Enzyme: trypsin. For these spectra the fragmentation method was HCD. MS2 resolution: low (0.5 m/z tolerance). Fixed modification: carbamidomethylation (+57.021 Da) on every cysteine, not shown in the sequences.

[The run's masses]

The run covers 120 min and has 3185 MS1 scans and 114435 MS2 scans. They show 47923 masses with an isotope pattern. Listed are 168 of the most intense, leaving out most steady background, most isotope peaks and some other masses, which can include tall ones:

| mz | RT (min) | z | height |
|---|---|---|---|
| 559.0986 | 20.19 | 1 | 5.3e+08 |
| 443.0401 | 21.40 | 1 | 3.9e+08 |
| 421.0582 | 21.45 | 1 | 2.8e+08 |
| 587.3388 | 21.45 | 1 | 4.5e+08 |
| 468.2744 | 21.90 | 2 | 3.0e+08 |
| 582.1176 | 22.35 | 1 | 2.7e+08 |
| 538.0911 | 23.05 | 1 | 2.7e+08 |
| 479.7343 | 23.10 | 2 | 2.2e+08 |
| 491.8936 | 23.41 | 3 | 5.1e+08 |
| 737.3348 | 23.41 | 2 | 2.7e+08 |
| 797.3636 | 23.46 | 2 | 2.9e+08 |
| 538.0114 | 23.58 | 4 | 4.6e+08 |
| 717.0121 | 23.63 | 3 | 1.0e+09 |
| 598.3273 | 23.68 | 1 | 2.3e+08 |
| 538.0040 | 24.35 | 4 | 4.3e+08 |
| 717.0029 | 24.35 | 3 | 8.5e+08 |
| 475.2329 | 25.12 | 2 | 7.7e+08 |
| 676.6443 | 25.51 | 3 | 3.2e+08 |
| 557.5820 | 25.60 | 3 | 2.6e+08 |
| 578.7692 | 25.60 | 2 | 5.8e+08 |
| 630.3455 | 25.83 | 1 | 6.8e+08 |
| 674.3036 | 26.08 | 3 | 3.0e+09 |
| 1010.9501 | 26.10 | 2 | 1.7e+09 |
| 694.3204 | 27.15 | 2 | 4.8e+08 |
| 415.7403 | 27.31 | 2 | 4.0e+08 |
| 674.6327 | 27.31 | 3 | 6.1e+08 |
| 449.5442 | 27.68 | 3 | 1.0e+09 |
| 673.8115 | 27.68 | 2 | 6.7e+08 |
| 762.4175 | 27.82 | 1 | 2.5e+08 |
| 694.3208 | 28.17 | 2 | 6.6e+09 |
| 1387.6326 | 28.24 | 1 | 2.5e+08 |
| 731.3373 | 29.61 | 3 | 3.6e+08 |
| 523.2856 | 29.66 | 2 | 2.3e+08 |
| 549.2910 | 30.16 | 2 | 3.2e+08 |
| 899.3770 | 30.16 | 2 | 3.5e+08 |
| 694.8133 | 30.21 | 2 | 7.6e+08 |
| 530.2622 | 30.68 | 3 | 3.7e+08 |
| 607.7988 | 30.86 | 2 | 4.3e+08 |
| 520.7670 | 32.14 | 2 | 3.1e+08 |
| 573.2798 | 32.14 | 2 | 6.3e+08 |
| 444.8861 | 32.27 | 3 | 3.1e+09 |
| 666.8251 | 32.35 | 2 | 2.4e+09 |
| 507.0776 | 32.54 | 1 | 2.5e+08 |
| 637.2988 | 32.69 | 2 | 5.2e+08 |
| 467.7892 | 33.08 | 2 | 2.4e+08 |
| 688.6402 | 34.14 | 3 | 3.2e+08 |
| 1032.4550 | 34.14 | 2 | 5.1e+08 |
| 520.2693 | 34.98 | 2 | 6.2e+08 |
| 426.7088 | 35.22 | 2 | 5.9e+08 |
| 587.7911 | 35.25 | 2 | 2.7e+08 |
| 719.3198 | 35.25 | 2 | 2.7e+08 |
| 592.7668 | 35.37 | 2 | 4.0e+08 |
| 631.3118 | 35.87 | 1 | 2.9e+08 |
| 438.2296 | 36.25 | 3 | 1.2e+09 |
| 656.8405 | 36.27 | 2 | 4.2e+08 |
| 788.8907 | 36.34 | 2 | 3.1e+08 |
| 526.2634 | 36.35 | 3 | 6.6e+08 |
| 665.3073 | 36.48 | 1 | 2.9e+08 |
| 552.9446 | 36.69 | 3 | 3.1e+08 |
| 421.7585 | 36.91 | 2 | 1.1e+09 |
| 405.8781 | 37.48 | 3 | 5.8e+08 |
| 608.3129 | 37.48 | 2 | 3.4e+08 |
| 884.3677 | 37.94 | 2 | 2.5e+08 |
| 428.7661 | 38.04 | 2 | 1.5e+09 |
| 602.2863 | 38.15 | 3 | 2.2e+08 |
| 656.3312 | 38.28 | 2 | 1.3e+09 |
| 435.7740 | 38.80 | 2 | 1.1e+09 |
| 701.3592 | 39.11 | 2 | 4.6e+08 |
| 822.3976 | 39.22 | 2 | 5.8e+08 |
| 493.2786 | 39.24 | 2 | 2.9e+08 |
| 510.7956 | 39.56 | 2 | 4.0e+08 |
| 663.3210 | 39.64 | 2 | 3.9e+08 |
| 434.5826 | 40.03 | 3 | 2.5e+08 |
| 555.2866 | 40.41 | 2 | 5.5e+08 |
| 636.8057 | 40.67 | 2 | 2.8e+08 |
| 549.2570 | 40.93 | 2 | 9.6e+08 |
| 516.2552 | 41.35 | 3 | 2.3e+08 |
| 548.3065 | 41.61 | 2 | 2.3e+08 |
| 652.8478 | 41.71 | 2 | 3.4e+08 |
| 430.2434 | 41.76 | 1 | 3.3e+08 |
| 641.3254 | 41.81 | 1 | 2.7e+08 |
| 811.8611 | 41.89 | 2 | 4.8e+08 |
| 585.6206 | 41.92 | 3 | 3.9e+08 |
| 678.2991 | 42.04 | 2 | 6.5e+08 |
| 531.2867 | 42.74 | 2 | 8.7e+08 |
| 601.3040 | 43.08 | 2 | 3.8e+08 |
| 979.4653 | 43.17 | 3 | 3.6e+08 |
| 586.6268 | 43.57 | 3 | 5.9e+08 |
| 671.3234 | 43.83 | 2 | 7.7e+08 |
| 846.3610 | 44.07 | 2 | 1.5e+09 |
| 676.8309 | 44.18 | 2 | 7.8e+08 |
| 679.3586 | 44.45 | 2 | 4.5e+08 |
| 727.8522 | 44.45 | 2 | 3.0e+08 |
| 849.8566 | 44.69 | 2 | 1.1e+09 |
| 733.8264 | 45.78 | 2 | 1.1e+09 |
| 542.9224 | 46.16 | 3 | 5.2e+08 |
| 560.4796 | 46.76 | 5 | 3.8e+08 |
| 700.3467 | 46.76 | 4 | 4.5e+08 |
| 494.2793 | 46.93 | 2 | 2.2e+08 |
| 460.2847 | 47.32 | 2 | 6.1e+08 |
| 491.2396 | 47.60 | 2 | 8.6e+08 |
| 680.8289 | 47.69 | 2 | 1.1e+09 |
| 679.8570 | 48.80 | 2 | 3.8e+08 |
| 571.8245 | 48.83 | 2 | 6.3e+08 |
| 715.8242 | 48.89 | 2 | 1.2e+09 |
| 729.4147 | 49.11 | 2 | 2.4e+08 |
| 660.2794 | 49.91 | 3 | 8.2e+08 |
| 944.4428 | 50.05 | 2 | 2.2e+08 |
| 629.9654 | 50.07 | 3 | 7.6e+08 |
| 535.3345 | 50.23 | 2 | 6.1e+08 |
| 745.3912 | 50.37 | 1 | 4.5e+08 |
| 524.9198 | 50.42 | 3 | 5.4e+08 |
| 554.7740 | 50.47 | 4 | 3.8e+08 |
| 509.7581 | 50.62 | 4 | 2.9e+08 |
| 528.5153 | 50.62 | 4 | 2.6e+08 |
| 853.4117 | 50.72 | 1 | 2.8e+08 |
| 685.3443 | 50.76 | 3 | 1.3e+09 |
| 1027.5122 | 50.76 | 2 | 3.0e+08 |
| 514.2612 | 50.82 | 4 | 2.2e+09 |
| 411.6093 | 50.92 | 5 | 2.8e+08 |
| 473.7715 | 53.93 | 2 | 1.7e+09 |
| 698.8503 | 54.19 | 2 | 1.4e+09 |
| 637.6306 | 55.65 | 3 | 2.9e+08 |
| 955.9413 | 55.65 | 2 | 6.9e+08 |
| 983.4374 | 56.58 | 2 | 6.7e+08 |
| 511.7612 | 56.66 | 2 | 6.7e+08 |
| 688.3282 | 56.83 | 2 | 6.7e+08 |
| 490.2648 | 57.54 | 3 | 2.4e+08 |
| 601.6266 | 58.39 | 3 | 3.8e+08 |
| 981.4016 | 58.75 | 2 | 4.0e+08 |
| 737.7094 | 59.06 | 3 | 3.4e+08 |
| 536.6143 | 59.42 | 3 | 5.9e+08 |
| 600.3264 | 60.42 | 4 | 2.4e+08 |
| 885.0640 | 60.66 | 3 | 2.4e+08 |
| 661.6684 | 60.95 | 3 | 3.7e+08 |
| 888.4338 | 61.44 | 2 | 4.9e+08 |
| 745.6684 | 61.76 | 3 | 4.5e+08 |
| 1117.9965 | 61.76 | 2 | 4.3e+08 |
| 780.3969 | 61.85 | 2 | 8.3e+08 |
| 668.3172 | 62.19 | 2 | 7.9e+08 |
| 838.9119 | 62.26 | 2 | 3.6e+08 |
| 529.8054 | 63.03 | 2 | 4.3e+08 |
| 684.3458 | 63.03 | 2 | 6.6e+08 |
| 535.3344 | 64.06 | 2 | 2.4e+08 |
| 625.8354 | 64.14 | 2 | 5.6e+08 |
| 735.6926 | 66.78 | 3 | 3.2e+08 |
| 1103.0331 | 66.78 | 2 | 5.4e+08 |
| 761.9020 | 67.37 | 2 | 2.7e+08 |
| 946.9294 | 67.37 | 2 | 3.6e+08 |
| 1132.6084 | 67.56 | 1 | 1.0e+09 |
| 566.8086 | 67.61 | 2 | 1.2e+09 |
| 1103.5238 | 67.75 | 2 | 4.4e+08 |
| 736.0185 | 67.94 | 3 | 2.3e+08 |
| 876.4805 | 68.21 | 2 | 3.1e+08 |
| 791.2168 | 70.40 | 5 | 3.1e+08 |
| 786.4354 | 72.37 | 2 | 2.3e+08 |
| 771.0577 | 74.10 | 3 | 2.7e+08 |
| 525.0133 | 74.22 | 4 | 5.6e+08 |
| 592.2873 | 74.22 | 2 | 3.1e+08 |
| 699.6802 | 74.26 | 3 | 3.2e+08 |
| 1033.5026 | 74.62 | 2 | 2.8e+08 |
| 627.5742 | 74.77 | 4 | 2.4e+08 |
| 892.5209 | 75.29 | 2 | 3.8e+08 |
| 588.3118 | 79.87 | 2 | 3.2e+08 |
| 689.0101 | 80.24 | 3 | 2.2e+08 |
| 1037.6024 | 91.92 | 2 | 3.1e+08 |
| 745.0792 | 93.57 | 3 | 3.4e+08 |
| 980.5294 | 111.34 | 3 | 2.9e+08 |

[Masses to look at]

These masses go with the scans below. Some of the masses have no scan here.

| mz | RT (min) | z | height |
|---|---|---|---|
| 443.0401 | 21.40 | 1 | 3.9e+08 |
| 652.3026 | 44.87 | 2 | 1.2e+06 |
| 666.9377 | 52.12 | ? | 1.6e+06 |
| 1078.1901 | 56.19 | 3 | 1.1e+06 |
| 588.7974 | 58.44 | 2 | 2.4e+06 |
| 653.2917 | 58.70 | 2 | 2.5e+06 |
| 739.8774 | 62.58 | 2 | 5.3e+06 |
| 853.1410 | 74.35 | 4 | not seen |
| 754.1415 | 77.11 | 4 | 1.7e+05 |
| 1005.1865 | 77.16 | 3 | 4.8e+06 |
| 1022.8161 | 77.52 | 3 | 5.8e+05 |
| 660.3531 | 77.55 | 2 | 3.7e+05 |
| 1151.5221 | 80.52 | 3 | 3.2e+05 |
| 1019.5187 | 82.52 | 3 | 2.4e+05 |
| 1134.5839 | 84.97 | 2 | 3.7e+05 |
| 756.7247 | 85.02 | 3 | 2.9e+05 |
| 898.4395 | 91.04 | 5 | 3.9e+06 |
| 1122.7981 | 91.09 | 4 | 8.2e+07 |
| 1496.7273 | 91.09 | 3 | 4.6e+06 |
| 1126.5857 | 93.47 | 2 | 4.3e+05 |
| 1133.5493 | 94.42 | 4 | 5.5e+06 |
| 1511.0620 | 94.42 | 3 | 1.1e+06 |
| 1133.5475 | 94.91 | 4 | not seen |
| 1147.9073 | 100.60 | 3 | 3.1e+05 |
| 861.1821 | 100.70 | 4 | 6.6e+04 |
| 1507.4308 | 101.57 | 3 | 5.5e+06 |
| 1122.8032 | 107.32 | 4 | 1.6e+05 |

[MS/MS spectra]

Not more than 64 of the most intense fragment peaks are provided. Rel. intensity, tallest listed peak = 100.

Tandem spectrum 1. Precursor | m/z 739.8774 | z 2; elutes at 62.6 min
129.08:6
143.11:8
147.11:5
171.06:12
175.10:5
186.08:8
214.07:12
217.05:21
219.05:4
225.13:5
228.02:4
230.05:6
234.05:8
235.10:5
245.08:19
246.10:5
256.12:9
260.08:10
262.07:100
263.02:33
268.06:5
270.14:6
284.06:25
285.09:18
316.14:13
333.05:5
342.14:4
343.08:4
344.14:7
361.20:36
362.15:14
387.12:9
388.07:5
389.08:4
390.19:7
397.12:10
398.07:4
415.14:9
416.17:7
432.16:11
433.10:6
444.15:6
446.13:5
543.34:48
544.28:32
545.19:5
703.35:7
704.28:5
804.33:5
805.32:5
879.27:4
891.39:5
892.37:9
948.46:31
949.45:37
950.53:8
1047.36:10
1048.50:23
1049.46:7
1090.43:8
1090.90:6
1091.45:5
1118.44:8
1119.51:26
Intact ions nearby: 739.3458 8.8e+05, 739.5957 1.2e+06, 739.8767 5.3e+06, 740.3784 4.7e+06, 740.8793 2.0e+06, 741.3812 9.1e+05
Best hit: FNVAVGSTCPWLK 99%
Annotated peaks:
ion	m/z
y1-H2O	129.08
y1	147.11
a2	234.05
b2-NH3	245.08
y2	260.08
b2	262.07
a3	333.05
b3-NH3	344.14
b3	361.20
b4-NH3	415.14
b4	432.16
y4	543.34
y5	703.35
y6	804.33
y7	891.39
y8	948.46
y9	1047.36
y10	1118.44

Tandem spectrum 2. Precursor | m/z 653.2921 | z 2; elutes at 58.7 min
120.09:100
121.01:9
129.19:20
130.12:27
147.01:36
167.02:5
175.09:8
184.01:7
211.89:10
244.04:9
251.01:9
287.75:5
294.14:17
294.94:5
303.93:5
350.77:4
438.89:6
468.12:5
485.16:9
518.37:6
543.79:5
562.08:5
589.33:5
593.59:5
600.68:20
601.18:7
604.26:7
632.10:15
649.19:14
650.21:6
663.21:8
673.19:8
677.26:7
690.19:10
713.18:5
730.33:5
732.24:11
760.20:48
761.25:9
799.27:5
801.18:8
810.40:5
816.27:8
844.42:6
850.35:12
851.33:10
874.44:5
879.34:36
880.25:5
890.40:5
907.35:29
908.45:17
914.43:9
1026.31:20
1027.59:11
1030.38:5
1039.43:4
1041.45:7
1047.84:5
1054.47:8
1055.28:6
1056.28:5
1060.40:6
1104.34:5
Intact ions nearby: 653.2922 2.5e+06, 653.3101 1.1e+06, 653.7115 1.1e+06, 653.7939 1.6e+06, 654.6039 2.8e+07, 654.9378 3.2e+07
Best hit: unidentified

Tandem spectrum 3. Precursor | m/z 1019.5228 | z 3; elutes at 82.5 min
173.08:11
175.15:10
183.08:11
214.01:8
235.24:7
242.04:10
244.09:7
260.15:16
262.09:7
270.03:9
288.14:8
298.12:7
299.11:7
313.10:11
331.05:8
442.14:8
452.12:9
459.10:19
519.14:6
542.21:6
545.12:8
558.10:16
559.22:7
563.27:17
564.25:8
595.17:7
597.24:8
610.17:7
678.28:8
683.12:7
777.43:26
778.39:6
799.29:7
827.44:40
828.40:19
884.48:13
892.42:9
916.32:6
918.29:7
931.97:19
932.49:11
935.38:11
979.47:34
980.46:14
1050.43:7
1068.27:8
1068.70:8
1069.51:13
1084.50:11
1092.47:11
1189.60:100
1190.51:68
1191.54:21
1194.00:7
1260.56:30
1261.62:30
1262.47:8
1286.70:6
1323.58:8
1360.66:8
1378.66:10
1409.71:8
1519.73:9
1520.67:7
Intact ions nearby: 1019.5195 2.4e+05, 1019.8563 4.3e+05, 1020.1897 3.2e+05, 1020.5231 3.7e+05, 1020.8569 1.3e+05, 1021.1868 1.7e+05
Best hit: (+43.01)-ESAQVLRPGSPASLTCVAPLSDVDFQLR 90%
Annotated peaks:
ion	m/z
b1	173.08
y1	175.15
b2-H2O	242.04
b2	260.15
y2	288.14
b3-H2O	313.10
b3	331.05
b4-NH3	442.14
b4	459.10
b5	558.10
b5 isotope	559.22
y4	563.27
y4 isotope	564.25
y5	678.28
y6	777.43
y6 isotope	778.39
b7	827.44
b7 isotope	828.40
y7	892.42
y8	979.47
y8 isotope	980.46
b10-H2O	1050.43
b10	1068.70
y9	1092.47
y10	1189.60
y10 isotope	1190.51
y11	1260.56
b13	1323.58
y13	1519.73
y13 isotope	1520.67

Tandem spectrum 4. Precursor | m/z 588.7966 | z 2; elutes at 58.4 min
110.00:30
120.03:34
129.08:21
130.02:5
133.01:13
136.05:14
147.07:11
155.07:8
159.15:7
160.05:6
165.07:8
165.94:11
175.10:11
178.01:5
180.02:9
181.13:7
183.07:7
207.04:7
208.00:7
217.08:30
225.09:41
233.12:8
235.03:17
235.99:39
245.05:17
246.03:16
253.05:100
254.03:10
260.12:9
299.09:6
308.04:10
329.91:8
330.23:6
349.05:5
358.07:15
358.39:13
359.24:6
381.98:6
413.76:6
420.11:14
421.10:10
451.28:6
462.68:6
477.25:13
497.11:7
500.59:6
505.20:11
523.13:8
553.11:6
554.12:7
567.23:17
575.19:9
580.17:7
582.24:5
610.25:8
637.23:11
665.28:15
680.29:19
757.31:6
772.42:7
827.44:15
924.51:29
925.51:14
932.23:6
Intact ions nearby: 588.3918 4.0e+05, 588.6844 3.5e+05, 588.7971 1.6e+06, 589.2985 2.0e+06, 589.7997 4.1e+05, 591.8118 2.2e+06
Best hit: DHPFLFCIK 99%
Annotated peaks:
ion	m/z
imm H	110.00
imm F	120.03
y1-H2O	129.08
y1	147.07
a2	225.09
b2-H2O	235.03
b2	253.05
y2	260.12
y3	420.11
y7++	462.68
b4	497.11
y4	567.23
a5	582.24
b5	610.25
y5	680.29
b6	757.31
y6	827.44
y7	924.51
y7 isotope	925.51

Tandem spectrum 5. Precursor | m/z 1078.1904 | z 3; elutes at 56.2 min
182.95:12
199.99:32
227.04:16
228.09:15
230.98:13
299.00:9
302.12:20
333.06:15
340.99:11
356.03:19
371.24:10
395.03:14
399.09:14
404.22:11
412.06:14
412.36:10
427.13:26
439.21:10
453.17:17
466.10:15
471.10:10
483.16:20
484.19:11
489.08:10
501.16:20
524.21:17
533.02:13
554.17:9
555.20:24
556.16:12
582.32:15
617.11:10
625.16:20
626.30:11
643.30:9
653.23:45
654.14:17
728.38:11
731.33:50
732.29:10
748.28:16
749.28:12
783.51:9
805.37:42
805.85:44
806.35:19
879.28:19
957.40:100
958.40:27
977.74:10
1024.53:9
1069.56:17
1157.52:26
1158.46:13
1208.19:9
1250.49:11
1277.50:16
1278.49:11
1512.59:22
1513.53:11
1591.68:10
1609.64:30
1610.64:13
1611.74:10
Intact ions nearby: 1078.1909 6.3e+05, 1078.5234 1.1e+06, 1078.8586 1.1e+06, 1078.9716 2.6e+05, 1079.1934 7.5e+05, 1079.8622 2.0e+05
Best hit: AQTEAVQLEVKPEEAPPEEAEPEPTEAWK 90%
Annotated peaks:
ion	m/z
b2-NH3	182.95
b2	199.99
y2	333.06
y3	404.22
b5-H2O	483.16
b5	501.16
b6-H2O	582.32
b7	728.38
y6	731.33
y6 isotope	732.29
y14++	805.85
y8	957.40
y8 isotope	958.40
b10	1069.56
y10	1157.52
y10 isotope	1158.46
y13	1512.59
y13 isotope	1513.53
y14-H2O	1591.68
y14	1609.64
y14 isotope	1610.64

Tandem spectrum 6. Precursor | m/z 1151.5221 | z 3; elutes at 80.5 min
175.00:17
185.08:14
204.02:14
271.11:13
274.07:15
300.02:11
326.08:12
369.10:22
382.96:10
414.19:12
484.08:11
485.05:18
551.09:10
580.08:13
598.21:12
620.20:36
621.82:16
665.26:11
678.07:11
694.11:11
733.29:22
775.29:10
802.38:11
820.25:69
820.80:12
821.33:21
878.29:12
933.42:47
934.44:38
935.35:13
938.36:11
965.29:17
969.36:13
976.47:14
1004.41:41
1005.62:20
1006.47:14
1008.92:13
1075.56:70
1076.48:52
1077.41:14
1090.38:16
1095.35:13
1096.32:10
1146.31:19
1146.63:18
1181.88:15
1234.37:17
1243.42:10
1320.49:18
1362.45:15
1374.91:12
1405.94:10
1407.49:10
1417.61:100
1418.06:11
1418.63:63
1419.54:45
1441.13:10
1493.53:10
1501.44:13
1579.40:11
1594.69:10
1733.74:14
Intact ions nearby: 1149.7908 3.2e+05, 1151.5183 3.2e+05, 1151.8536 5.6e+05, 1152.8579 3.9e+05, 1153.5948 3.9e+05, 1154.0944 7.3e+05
Best hit: unknown

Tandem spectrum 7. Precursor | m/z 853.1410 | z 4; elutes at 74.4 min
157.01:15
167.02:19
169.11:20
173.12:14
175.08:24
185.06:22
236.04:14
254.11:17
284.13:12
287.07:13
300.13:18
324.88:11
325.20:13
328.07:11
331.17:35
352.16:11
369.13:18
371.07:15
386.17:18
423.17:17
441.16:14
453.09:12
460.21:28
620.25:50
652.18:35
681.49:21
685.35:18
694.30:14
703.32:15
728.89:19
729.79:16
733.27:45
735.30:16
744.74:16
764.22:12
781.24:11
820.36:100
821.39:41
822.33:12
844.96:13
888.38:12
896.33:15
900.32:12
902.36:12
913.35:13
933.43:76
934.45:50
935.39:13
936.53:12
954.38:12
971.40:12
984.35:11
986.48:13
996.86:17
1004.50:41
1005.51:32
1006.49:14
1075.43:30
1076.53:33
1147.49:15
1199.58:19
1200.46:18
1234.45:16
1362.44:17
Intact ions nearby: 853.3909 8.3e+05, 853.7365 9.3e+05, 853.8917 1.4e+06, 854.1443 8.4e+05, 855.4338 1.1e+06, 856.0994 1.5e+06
Best hit: SDPVGDLAHCFYSGTVNGDPSSAAALSLCEGVR 90%
Annotated peaks:
ion	m/z
y1	175.08
b2-H2O	185.06
b3	300.13
y3	331.17
y4	460.21
y5	620.25
y6	733.27
y7	820.36
y7 isotope	821.39
b16-H2O++	844.96
y8	933.43
y8 isotope	934.45
y9-H2O	986.48
b19++	996.86
y9	1004.50
y9 isotope	1005.51
y10	1075.43
b11	1199.58
b12	1362.44

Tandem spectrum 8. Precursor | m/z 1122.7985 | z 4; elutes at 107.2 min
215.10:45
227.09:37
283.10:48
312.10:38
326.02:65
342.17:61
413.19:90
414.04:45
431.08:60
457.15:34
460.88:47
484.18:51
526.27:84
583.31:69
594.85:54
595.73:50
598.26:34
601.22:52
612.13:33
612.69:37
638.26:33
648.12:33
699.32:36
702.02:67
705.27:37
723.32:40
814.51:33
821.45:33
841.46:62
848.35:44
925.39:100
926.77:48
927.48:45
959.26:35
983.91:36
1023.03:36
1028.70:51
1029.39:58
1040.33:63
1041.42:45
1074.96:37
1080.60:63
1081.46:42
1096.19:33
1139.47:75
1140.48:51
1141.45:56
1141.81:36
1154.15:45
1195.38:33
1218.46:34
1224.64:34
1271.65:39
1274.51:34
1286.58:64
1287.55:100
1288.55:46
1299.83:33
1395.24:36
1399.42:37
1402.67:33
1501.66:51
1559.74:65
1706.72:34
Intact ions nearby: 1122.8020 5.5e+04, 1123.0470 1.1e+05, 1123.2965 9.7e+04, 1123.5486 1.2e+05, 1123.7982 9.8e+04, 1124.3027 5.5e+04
Best hit: DTLTISGKPEVTCVVVDVGQDDPEVQFSWFVDNVEVHTAR 90%
Annotated peaks:
ion	m/z
b3-H2O	312.10
b4	431.08
b9++	457.15
y4	484.18
y5	583.31
b13++	702.02
y8	925.39
y9	1040.33
y9 isotope	1041.42
y18++	1080.60
y10	1139.47
y10 isotope	1140.48
b11	1141.45
y20++	1195.38
y11	1286.58
y24++	1395.24
b13	1402.67
b14	1501.66
y13	1559.74
y14	1706.72

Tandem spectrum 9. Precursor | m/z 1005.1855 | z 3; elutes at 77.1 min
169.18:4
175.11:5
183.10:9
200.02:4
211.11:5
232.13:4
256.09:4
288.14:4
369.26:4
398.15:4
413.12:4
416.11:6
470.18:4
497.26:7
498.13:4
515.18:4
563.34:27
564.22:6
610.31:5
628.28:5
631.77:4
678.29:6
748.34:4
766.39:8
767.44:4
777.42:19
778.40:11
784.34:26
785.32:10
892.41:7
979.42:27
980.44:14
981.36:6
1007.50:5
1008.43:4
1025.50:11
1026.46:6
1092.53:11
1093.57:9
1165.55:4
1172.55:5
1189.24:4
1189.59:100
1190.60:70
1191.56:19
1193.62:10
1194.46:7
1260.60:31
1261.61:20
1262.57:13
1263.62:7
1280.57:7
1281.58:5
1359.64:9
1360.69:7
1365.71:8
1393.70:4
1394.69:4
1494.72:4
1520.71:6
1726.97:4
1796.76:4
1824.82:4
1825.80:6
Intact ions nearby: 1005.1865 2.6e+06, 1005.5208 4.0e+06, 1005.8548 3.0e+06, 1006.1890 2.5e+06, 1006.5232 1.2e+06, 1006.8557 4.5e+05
Compared with scan 3, this peptide measures about 43.01 Da lighter. Recurring here: scan 3's y4, y5, y6, y7, y8, y9, y10 and y11. Shifted by that mass: scan 3's b4 to 416.11, b5 to 515.18, b7 to 784.34, b10 to 1025.50, b13 to 1280.57.
Best hit: ESAQVLRPGSPASLTCVAPLSDVDFQLR 98%
Annotated peaks:
ion	m/z
y1	175.11
b4	416.11
b5-H2O	497.26
b5	515.18
y4	563.34
y4 isotope	564.22
b6-H2O	610.31
b6	628.28
y5	678.29
b15++	748.34
b7-H2O	766.39
y6	777.42
y6 isotope	778.40
b7	784.34
b7 isotope	785.32
y7	892.41
y8	979.42
y8 isotope	980.44
b10-H2O	1007.50
b10	1025.50
b10 isotope	1026.46
y9	1092.53
y9 isotope	1093.57
a12	1165.55
y10-NH3	1172.55
y10	1189.59
y10 isotope	1190.60
b12 or y22++	1193.62
y11	1260.60
y11 isotope	1261.61
b13	1280.57
b13 isotope	1281.58
y12	1359.64
y12 isotope	1360.69
b14	1393.70
b14 isotope	1394.69
b15	1494.72
b18	1824.82

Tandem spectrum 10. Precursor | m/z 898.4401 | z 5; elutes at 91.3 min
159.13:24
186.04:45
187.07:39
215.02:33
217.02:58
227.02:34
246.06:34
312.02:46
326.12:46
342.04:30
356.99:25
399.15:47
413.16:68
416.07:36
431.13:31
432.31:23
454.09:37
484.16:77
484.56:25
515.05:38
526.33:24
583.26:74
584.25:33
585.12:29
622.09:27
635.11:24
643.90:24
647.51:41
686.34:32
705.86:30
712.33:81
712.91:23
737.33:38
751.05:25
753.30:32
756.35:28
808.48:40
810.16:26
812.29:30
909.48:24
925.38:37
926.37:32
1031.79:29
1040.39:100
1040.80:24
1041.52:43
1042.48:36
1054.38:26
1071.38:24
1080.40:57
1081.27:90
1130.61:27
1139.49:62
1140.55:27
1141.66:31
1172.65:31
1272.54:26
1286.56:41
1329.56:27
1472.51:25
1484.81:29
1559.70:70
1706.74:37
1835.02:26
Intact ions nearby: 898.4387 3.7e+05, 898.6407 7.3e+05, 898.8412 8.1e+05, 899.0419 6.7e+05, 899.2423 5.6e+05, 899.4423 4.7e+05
The same neutral mass as scan 8, at another charge, but 16 min earlier. Recurring here: scan 8's y5, y8, y9, y10, y11, y13, y14 and y18++.
Best hit: DTLTISGKPEVTCVVVDVGQDDPEVQFSWFVDNVEVHTAR 99%
Annotated peaks:
ion	m/z
imm W	159.13
b2	217.02
y2	246.06
y6++	356.99
b4-H2O	413.16
b4	431.13
y4	484.16
b5-H2O	526.33
y5	583.26
y5 isotope	584.25
b12++	622.09
y11++	643.90
y6	712.33
y8	925.38
y17++	1031.79
y9	1040.39
y18++	1080.40
y10	1139.49
y10 isotope	1140.55
b11	1141.66
y11	1286.56
y12	1472.51
y13	1559.70
y14	1706.74

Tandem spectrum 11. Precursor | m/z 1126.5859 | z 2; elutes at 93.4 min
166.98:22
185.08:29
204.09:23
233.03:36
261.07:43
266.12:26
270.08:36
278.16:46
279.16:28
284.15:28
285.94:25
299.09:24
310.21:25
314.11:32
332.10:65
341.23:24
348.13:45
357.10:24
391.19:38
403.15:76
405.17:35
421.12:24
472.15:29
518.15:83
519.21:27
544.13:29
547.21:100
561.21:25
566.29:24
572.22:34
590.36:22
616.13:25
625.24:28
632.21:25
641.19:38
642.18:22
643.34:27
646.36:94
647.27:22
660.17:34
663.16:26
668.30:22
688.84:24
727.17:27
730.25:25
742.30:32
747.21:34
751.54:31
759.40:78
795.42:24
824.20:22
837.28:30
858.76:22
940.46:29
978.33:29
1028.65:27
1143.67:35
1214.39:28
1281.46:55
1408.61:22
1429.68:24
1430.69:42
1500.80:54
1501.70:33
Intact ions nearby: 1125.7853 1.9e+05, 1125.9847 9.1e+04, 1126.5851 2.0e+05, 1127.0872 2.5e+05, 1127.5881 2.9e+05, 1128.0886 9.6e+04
Best hit: YPSFADAASQADGLVIVGVLMK 99%
Annotated peaks:
ion	m/z
a2	233.03
b2	261.07
y2	278.16
b3	348.13
y3	391.19
y4-H2O	472.15
y5	547.21
b5	566.29
y11++	572.22
y6	646.36
y6 isotope	647.27
b6-H2O	663.16
y7	759.40
a8	795.42
y10	1028.65
y11	1143.67
b13	1281.46
y14	1429.68
y15	1500.80
y15 isotope	1501.70

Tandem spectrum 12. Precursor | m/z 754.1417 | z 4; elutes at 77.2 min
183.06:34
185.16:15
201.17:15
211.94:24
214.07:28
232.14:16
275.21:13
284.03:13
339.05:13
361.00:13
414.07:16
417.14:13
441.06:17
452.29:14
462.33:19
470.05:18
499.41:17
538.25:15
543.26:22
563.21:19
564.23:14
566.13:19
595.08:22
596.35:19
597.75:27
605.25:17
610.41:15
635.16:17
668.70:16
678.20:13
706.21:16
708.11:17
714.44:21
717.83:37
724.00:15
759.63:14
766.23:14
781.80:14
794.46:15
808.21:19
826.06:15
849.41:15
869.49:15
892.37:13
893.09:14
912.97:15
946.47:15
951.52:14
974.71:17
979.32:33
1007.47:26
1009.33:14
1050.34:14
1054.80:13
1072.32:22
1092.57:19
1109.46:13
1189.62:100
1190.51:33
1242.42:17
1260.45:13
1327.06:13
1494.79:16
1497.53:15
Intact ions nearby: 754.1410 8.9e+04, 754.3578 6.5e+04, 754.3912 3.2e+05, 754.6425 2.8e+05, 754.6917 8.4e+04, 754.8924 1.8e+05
Same neutral mass as scan 9, at another charge and at about the same time. Recurring here: scan 9's b15, y4, y5, y7, y8, y9, y10 and y11.
Best hit: ESAQVLRPGSPASLTCVAPLSDVDFQLR 90%
Annotated peaks:
ion	m/z
b9++	470.05
y4	563.21
y5	678.20
y7	892.37
b18++	912.97
y17++	946.47
y8	979.32
b10-H2O	1007.47
y9	1092.57
y10	1189.62
y10 isotope	1190.51
y11	1260.45
b15	1494.79

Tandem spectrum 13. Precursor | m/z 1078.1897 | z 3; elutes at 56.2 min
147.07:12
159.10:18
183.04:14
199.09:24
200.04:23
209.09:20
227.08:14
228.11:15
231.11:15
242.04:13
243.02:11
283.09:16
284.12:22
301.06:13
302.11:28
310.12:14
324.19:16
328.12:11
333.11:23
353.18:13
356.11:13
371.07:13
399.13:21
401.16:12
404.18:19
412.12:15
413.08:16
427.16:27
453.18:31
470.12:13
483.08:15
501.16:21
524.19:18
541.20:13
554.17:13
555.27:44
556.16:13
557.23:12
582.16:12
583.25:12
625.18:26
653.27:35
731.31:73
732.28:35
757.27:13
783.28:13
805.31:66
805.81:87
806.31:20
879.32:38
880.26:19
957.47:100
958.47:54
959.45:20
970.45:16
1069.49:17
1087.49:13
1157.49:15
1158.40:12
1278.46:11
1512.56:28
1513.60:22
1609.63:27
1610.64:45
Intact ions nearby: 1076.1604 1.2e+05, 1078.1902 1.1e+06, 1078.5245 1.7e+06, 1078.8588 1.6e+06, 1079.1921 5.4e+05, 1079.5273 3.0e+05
Same precursor as scan 5 and at about the same time. Recurring here: scan 5's y2, y3, y6, y8, y10, y13, y14 and y14++.
Best hit: AQTEAVQLEVKPEEAPPEEAEPEPTEAWK 90%
Annotated peaks:
ion	m/z
y1	147.07
imm W	159.10
b2-NH3	183.04
b3-H2O	283.09
b3-NH3	284.12
b3	301.06
y2	333.11
y3	404.18
b4-H2O	412.12
b4-NH3	413.08
b5-H2O	483.08
b5	501.16
b6-H2O	582.16
b6-NH3	583.25
y6	731.31
y6 isotope	732.28
y14++	805.81
y8	957.47
y8 isotope	958.47
b9	970.45
b10	1069.49
y10	1157.49
y10 isotope	1158.40
y13	1512.56
y13 isotope	1513.60
y14	1609.63

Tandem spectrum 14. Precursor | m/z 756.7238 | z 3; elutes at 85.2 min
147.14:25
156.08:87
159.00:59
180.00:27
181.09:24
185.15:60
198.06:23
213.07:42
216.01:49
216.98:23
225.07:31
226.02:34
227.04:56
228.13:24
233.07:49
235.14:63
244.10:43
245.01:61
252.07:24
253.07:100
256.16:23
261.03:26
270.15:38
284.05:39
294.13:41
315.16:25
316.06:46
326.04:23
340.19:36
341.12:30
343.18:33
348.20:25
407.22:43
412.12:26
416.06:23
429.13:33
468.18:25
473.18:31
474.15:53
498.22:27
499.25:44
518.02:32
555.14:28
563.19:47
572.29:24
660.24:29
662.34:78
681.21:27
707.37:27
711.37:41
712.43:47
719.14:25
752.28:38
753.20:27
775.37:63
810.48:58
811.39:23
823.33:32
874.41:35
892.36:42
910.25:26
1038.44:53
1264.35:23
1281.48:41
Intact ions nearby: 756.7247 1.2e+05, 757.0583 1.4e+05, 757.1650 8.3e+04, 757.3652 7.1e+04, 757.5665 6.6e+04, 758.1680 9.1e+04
Compared with scan 11, this peptide measures about 15.99 Da heavier. Shared peaks include that scan's b2, b3 and b13. Shifted by that mass: scan 11's y2 to 294.13, y3 to 407.22, y5 to 563.19, y6 to 662.34, y7 to 775.37.
Best hit: YPSFADAASQADGLVIVGVLM(+15.99)K 98%
Annotated peaks:
ion	m/z
y1	147.14
a2	233.07
b2	261.03
y2	294.13
b3	348.20
y3	407.22
b8++	412.12
b11++	555.14
y5	563.19
y6	662.34
b6	681.21
b7	752.28
y7	775.37
b8	823.33
y8	874.41
b9-H2O	892.36
b9	910.25
b10	1038.44
b13	1281.48

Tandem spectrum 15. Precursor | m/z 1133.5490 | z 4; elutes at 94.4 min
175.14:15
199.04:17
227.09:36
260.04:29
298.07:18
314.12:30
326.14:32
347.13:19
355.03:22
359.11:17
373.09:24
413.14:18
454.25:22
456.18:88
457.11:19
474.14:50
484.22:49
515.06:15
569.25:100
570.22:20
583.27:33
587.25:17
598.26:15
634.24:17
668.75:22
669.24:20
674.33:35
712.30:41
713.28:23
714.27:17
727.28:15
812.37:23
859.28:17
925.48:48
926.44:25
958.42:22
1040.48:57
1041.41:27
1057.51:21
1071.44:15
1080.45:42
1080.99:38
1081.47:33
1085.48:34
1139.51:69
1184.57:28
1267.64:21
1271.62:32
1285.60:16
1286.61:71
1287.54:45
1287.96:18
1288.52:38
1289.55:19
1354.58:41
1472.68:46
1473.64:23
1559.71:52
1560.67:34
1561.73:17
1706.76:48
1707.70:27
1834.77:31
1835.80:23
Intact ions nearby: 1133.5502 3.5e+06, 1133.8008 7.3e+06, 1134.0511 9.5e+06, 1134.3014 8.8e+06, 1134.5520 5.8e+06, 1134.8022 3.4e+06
Compared with scan 8, this peptide measures about 43.00 Da heavier. Shared peaks include scan 8's y5, y8, y9, y10, y11, y13, y14 and y18++. Moved by the same mass: that scan's b4 to 474.14, b11 to 1184.57.
Best hit: (+43.01)-DTLTISGKPEVTCVVVDVGQDDPEVQFSWFVDNVEVHTAR 55%
Annotated peaks:
ion	m/z
y1	175.14
b2	260.04
y3	347.13
b3-H2O	355.03
b3	373.09
b4-H2O	456.18
b4-H2O isotope	457.11
b4	474.14
y4	484.22
b5-H2O	569.25
b5-H2O isotope	570.22
y5	583.27
b5	587.25
b6	674.33
y6	712.30
y22+++ or b8	859.28
y8	925.48
y8 isotope	926.44
y9	1040.48
y9 isotope	1041.41
a10	1057.51
b20++	1071.44
y18++	1080.45
b10	1085.48
y10	1139.51
b11	1184.57
b12-H2O or y33+++	1267.64
b12	1285.60
y11	1286.61
y11 isotope	1287.54
y22++	1287.96
y12	1472.68
y12 isotope	1473.64
y13	1559.71
y13 isotope	1560.67
y14	1706.76
y14 isotope	1707.70
y15	1834.77
y15 isotope	1835.80

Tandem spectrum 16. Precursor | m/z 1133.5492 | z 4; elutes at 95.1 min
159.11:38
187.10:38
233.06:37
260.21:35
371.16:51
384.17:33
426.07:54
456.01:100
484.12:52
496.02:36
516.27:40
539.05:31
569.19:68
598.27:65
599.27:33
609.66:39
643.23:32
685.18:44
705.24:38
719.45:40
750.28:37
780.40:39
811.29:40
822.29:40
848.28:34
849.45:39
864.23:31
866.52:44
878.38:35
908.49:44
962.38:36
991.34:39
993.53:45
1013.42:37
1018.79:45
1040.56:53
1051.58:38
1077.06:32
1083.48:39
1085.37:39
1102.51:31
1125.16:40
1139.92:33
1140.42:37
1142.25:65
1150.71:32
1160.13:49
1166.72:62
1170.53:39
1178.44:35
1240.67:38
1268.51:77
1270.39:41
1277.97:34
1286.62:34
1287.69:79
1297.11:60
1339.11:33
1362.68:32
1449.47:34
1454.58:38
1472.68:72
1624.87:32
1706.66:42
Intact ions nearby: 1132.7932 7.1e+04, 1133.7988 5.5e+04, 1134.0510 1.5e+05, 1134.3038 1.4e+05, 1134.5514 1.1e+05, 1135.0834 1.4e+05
Best hit: (+43.01)-DTLTISGKPEVTCVVVDVGQDDPEVQFSWFVDNVEVHTAR 35%
Annotated peaks:
ion	m/z
imm W	159.11
y4	484.12
b5-H2O	569.19
b12++	643.23
y13++	780.40
y7	811.29
b15++	822.29
b10	1085.37
y11	1286.62
y12	1472.68
y14	1706.66

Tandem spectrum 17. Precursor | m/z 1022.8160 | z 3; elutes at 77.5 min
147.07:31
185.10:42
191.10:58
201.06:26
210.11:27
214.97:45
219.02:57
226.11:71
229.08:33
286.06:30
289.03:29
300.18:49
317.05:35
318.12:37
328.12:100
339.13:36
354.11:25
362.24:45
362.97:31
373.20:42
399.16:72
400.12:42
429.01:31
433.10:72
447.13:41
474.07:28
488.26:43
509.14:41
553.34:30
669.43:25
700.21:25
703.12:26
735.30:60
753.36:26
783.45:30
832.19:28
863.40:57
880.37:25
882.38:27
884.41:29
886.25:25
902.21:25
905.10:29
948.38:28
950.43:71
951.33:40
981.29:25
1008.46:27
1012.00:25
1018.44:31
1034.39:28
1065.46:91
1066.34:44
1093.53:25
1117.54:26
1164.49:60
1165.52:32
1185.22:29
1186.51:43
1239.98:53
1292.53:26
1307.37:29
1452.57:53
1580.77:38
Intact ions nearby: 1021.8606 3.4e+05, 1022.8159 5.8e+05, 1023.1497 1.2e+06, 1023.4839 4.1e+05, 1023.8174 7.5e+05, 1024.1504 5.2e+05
Best hit: VDIAFPQLGLCRDQ(+0.98)CQVDSQCSDLLK 50% or VDIAFPQLGLCR(+0.98)DQCQVDSQCSDLLK 20% or VDIAFPQ(+0.98)LGLCRDQCQVDSQCSDLLK 10% or VDIAFPQLGLCRDQCQVDSQCSDLLK isolated at M+1 5%
Annotated peaks for the leading candidate:
ion	m/z
y1	147.07
b2	214.97
a3	300.18
b3	328.12
y3	373.20
b4	399.16
y4	488.26
y6	735.30
b7-H2O	753.36
y7	863.40
b8	884.41
y8	950.43
y8 isotope	951.33
y9	1065.46
y9 isotope	1066.34
b19-H2O++	1093.53
y10	1164.49
y10 isotope	1165.52
y11	1292.53
y12	1452.57

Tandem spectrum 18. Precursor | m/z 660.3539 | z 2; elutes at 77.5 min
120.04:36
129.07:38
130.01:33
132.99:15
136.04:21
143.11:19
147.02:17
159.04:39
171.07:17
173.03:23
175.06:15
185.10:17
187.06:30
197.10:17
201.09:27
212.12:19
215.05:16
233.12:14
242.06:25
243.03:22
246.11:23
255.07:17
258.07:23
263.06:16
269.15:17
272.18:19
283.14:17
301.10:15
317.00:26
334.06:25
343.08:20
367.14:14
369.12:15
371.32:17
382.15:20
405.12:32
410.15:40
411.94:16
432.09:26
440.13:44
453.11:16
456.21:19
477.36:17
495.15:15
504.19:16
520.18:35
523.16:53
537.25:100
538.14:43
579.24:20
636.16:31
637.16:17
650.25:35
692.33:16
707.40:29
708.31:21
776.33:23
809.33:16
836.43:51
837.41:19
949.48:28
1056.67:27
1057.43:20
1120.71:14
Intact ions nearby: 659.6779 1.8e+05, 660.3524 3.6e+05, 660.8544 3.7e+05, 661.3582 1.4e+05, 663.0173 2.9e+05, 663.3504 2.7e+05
Best hit: AGIELWAFDAVK 99%
Annotated peaks:
ion	m/z
imm F	120.04
b2	129.07
y1	147.02
imm W	159.04
b3	242.06
y2	246.11
y3	317.00
a4	343.08
y4	432.09
a5	456.21
y5	579.24
y6	650.25
y7	836.43
y7 isotope	837.41
y8	949.48

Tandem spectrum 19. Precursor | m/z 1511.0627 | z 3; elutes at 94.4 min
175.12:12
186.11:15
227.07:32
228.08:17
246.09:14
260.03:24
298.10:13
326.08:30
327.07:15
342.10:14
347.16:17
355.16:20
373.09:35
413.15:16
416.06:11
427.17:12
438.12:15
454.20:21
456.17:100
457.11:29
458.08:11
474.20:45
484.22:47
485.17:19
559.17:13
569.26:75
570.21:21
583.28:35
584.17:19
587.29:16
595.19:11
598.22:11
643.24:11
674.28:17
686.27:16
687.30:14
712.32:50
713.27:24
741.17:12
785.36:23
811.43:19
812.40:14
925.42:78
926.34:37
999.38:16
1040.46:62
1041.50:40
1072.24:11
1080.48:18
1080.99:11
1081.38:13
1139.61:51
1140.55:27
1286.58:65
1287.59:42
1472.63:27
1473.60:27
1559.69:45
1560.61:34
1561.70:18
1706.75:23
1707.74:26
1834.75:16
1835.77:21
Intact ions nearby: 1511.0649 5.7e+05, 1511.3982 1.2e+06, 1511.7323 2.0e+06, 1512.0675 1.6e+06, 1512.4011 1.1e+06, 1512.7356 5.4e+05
Compared with scan 8, the neutral mass is about 43.00 Da heavier. Recurring here: that scan's y5, y8, y9, y10, y11, y13, y14 and y18++. Shifted by that mass: scan 8's b4 to 474.20.
Best hit: (+43.01)-DTLTISGKPEVTCVVVDVGQDDPEVQFSWFVDNVEVHTAR 80%
Annotated peaks:
ion	m/z
y1	175.12
y2	246.09
b2	260.03
y3	347.16
b3-H2O	355.16
b3	373.09
b4-H2O	456.17
b4-H2O isotope	457.11
b4	474.20
y4	484.22
y4 isotope	485.17
b5-H2O	569.26
b5-H2O isotope	570.21
y5	583.28
b5	587.29
b12++	643.24
b6	674.28
y6	712.32
y7	811.43
y8	925.42
y8 isotope	926.34
y9	1040.46
y9 isotope	1041.50
y18++	1080.48
y10	1139.61
y10 isotope	1140.55
y11	1286.58
y11 isotope	1287.59
y12	1472.63
y12 isotope	1473.60
y13	1559.69
y13 isotope	1560.61
y14	1706.75
y14 isotope	1707.74
y15	1834.75
y15 isotope	1835.77

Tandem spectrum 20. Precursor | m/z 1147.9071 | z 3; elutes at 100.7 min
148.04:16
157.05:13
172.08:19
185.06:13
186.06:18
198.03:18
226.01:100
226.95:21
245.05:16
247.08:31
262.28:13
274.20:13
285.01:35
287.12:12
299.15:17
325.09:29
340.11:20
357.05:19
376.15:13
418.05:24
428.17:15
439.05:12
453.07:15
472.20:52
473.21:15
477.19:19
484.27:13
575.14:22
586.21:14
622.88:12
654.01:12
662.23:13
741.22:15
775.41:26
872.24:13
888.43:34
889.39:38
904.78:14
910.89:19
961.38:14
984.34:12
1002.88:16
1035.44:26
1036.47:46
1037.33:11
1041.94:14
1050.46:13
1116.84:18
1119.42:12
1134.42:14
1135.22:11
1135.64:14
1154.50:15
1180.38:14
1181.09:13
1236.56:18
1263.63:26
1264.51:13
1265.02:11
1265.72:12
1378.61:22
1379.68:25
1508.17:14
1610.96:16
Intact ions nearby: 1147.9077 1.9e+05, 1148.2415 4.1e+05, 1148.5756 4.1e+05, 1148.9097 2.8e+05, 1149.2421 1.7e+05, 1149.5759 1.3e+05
Best hit: FNRPFLLFVEDEM(+15.99)TQTDLFVGQVLNPQVE 99%
Annotated peaks:
ion	m/z
y1	148.04
b2-NH3	245.05
y2	247.08
y3-H2O	357.05
b3	418.05
y4	472.20
y4 isotope	473.21
y5	586.21
b5	662.23
b6	775.41
b7	888.43
b8	1035.44
b17-NH3++ or b17-H2O++	1041.94
b17++	1050.46
b19++	1180.38
b10	1263.63
b10 isotope	1264.51
b11	1378.61

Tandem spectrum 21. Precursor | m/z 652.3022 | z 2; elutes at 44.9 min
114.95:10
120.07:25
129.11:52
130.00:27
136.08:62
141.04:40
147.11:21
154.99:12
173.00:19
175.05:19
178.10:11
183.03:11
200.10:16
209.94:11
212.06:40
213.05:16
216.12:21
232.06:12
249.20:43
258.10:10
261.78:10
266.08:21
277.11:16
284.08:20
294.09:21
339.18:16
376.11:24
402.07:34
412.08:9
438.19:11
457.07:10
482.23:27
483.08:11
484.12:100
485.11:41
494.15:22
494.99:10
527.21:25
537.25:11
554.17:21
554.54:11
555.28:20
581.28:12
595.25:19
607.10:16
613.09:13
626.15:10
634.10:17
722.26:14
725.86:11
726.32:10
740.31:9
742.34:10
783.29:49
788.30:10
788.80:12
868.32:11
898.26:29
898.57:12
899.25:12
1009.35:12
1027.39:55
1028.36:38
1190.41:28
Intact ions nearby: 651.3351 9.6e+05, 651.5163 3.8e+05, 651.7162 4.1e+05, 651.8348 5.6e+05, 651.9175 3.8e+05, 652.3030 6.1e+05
Best hit: IYEDGMLSYGR 99%
Annotated peaks:
ion	m/z
imm Y	136.08
y1	175.05
y2	232.06
a2	249.20
b2	277.11
y4	482.23
y4 isotope	483.08
y5	595.25
y6	726.32
y7	783.29
y8	898.26
y9-H2O	1009.35
y9	1027.39
y9 isotope	1028.36
y10	1190.41

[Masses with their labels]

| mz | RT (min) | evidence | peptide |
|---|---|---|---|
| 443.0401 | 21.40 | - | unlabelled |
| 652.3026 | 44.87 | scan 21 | IYEDGMLSYGR |
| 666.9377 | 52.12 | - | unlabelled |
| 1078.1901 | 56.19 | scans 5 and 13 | AQTEAVQLEVKPEEAPPEEAEPEPTEAWK |
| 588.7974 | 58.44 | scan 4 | DHPFLFCIK |
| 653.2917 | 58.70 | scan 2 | unlabelled |
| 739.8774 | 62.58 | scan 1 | FNVAVGSTCPWLK |
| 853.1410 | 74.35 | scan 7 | SDPVGDLAHCFYSGTVNGDPSSAAALSLCEGVR |
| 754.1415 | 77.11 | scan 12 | ESAQVLRPGSPASLTCVAPLSDVDFQLR |
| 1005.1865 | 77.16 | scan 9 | ESAQVLRPGSPASLTCVAPLSDVDFQLR |
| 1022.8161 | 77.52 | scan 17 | VDIAFPQLGLCRDQ(+0.98)CQVDSQCSDLLK (modification uncertain) |
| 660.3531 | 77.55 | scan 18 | AGIELWAFDAVK |
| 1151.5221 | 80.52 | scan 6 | unlabelled |
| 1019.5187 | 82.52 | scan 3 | (+43.01)-ESAQVLRPGSPASLTCVAPLSDVDFQLR |
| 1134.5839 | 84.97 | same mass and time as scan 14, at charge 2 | YPSFADAASQADGLVIVGVLM(+15.99)K |
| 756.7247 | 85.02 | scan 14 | YPSFADAASQADGLVIVGVLM(+15.99)K |
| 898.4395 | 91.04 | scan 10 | DTLTISGKPEVTCVVVDVGQDDPEVQFSWFVDNVEVHTAR |
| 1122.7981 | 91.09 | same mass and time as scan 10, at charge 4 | DTLTISGKPEVTCVVVDVGQDDPEVQFSWFVDNVEVHTAR |
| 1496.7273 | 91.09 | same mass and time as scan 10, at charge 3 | DTLTISGKPEVTCVVVDVGQDDPEVQFSWFVDNVEVHTAR |
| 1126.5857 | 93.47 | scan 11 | YPSFADAASQADGLVIVGVLMK |
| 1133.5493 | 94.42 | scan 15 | (+43.01)-DTLTISGKPEVTCVVVDVGQDDPEVQFSWFVDNVEVHTAR (uncertain) |
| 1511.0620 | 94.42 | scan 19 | (+43.01)-DTLTISGKPEVTCVVVDVGQDDPEVQFSWFVDNVEVHTAR (uncertain) |
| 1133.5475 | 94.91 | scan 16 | (+43.01)-DTLTISGKPEVTCVVVDVGQDDPEVQFSWFVDNVEVHTAR (only a guess) |
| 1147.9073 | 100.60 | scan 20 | FNRPFLLFVEDEM(+15.99)TQTDLFVGQVLNPQVE |
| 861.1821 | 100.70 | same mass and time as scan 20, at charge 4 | FNRPFLLFVEDEM(+15.99)TQTDLFVGQVLNPQVE |
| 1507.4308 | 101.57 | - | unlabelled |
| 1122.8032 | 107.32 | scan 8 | DTLTISGKPEVTCVVVDVGQDDPEVQFSWFVDNVEVHTAR |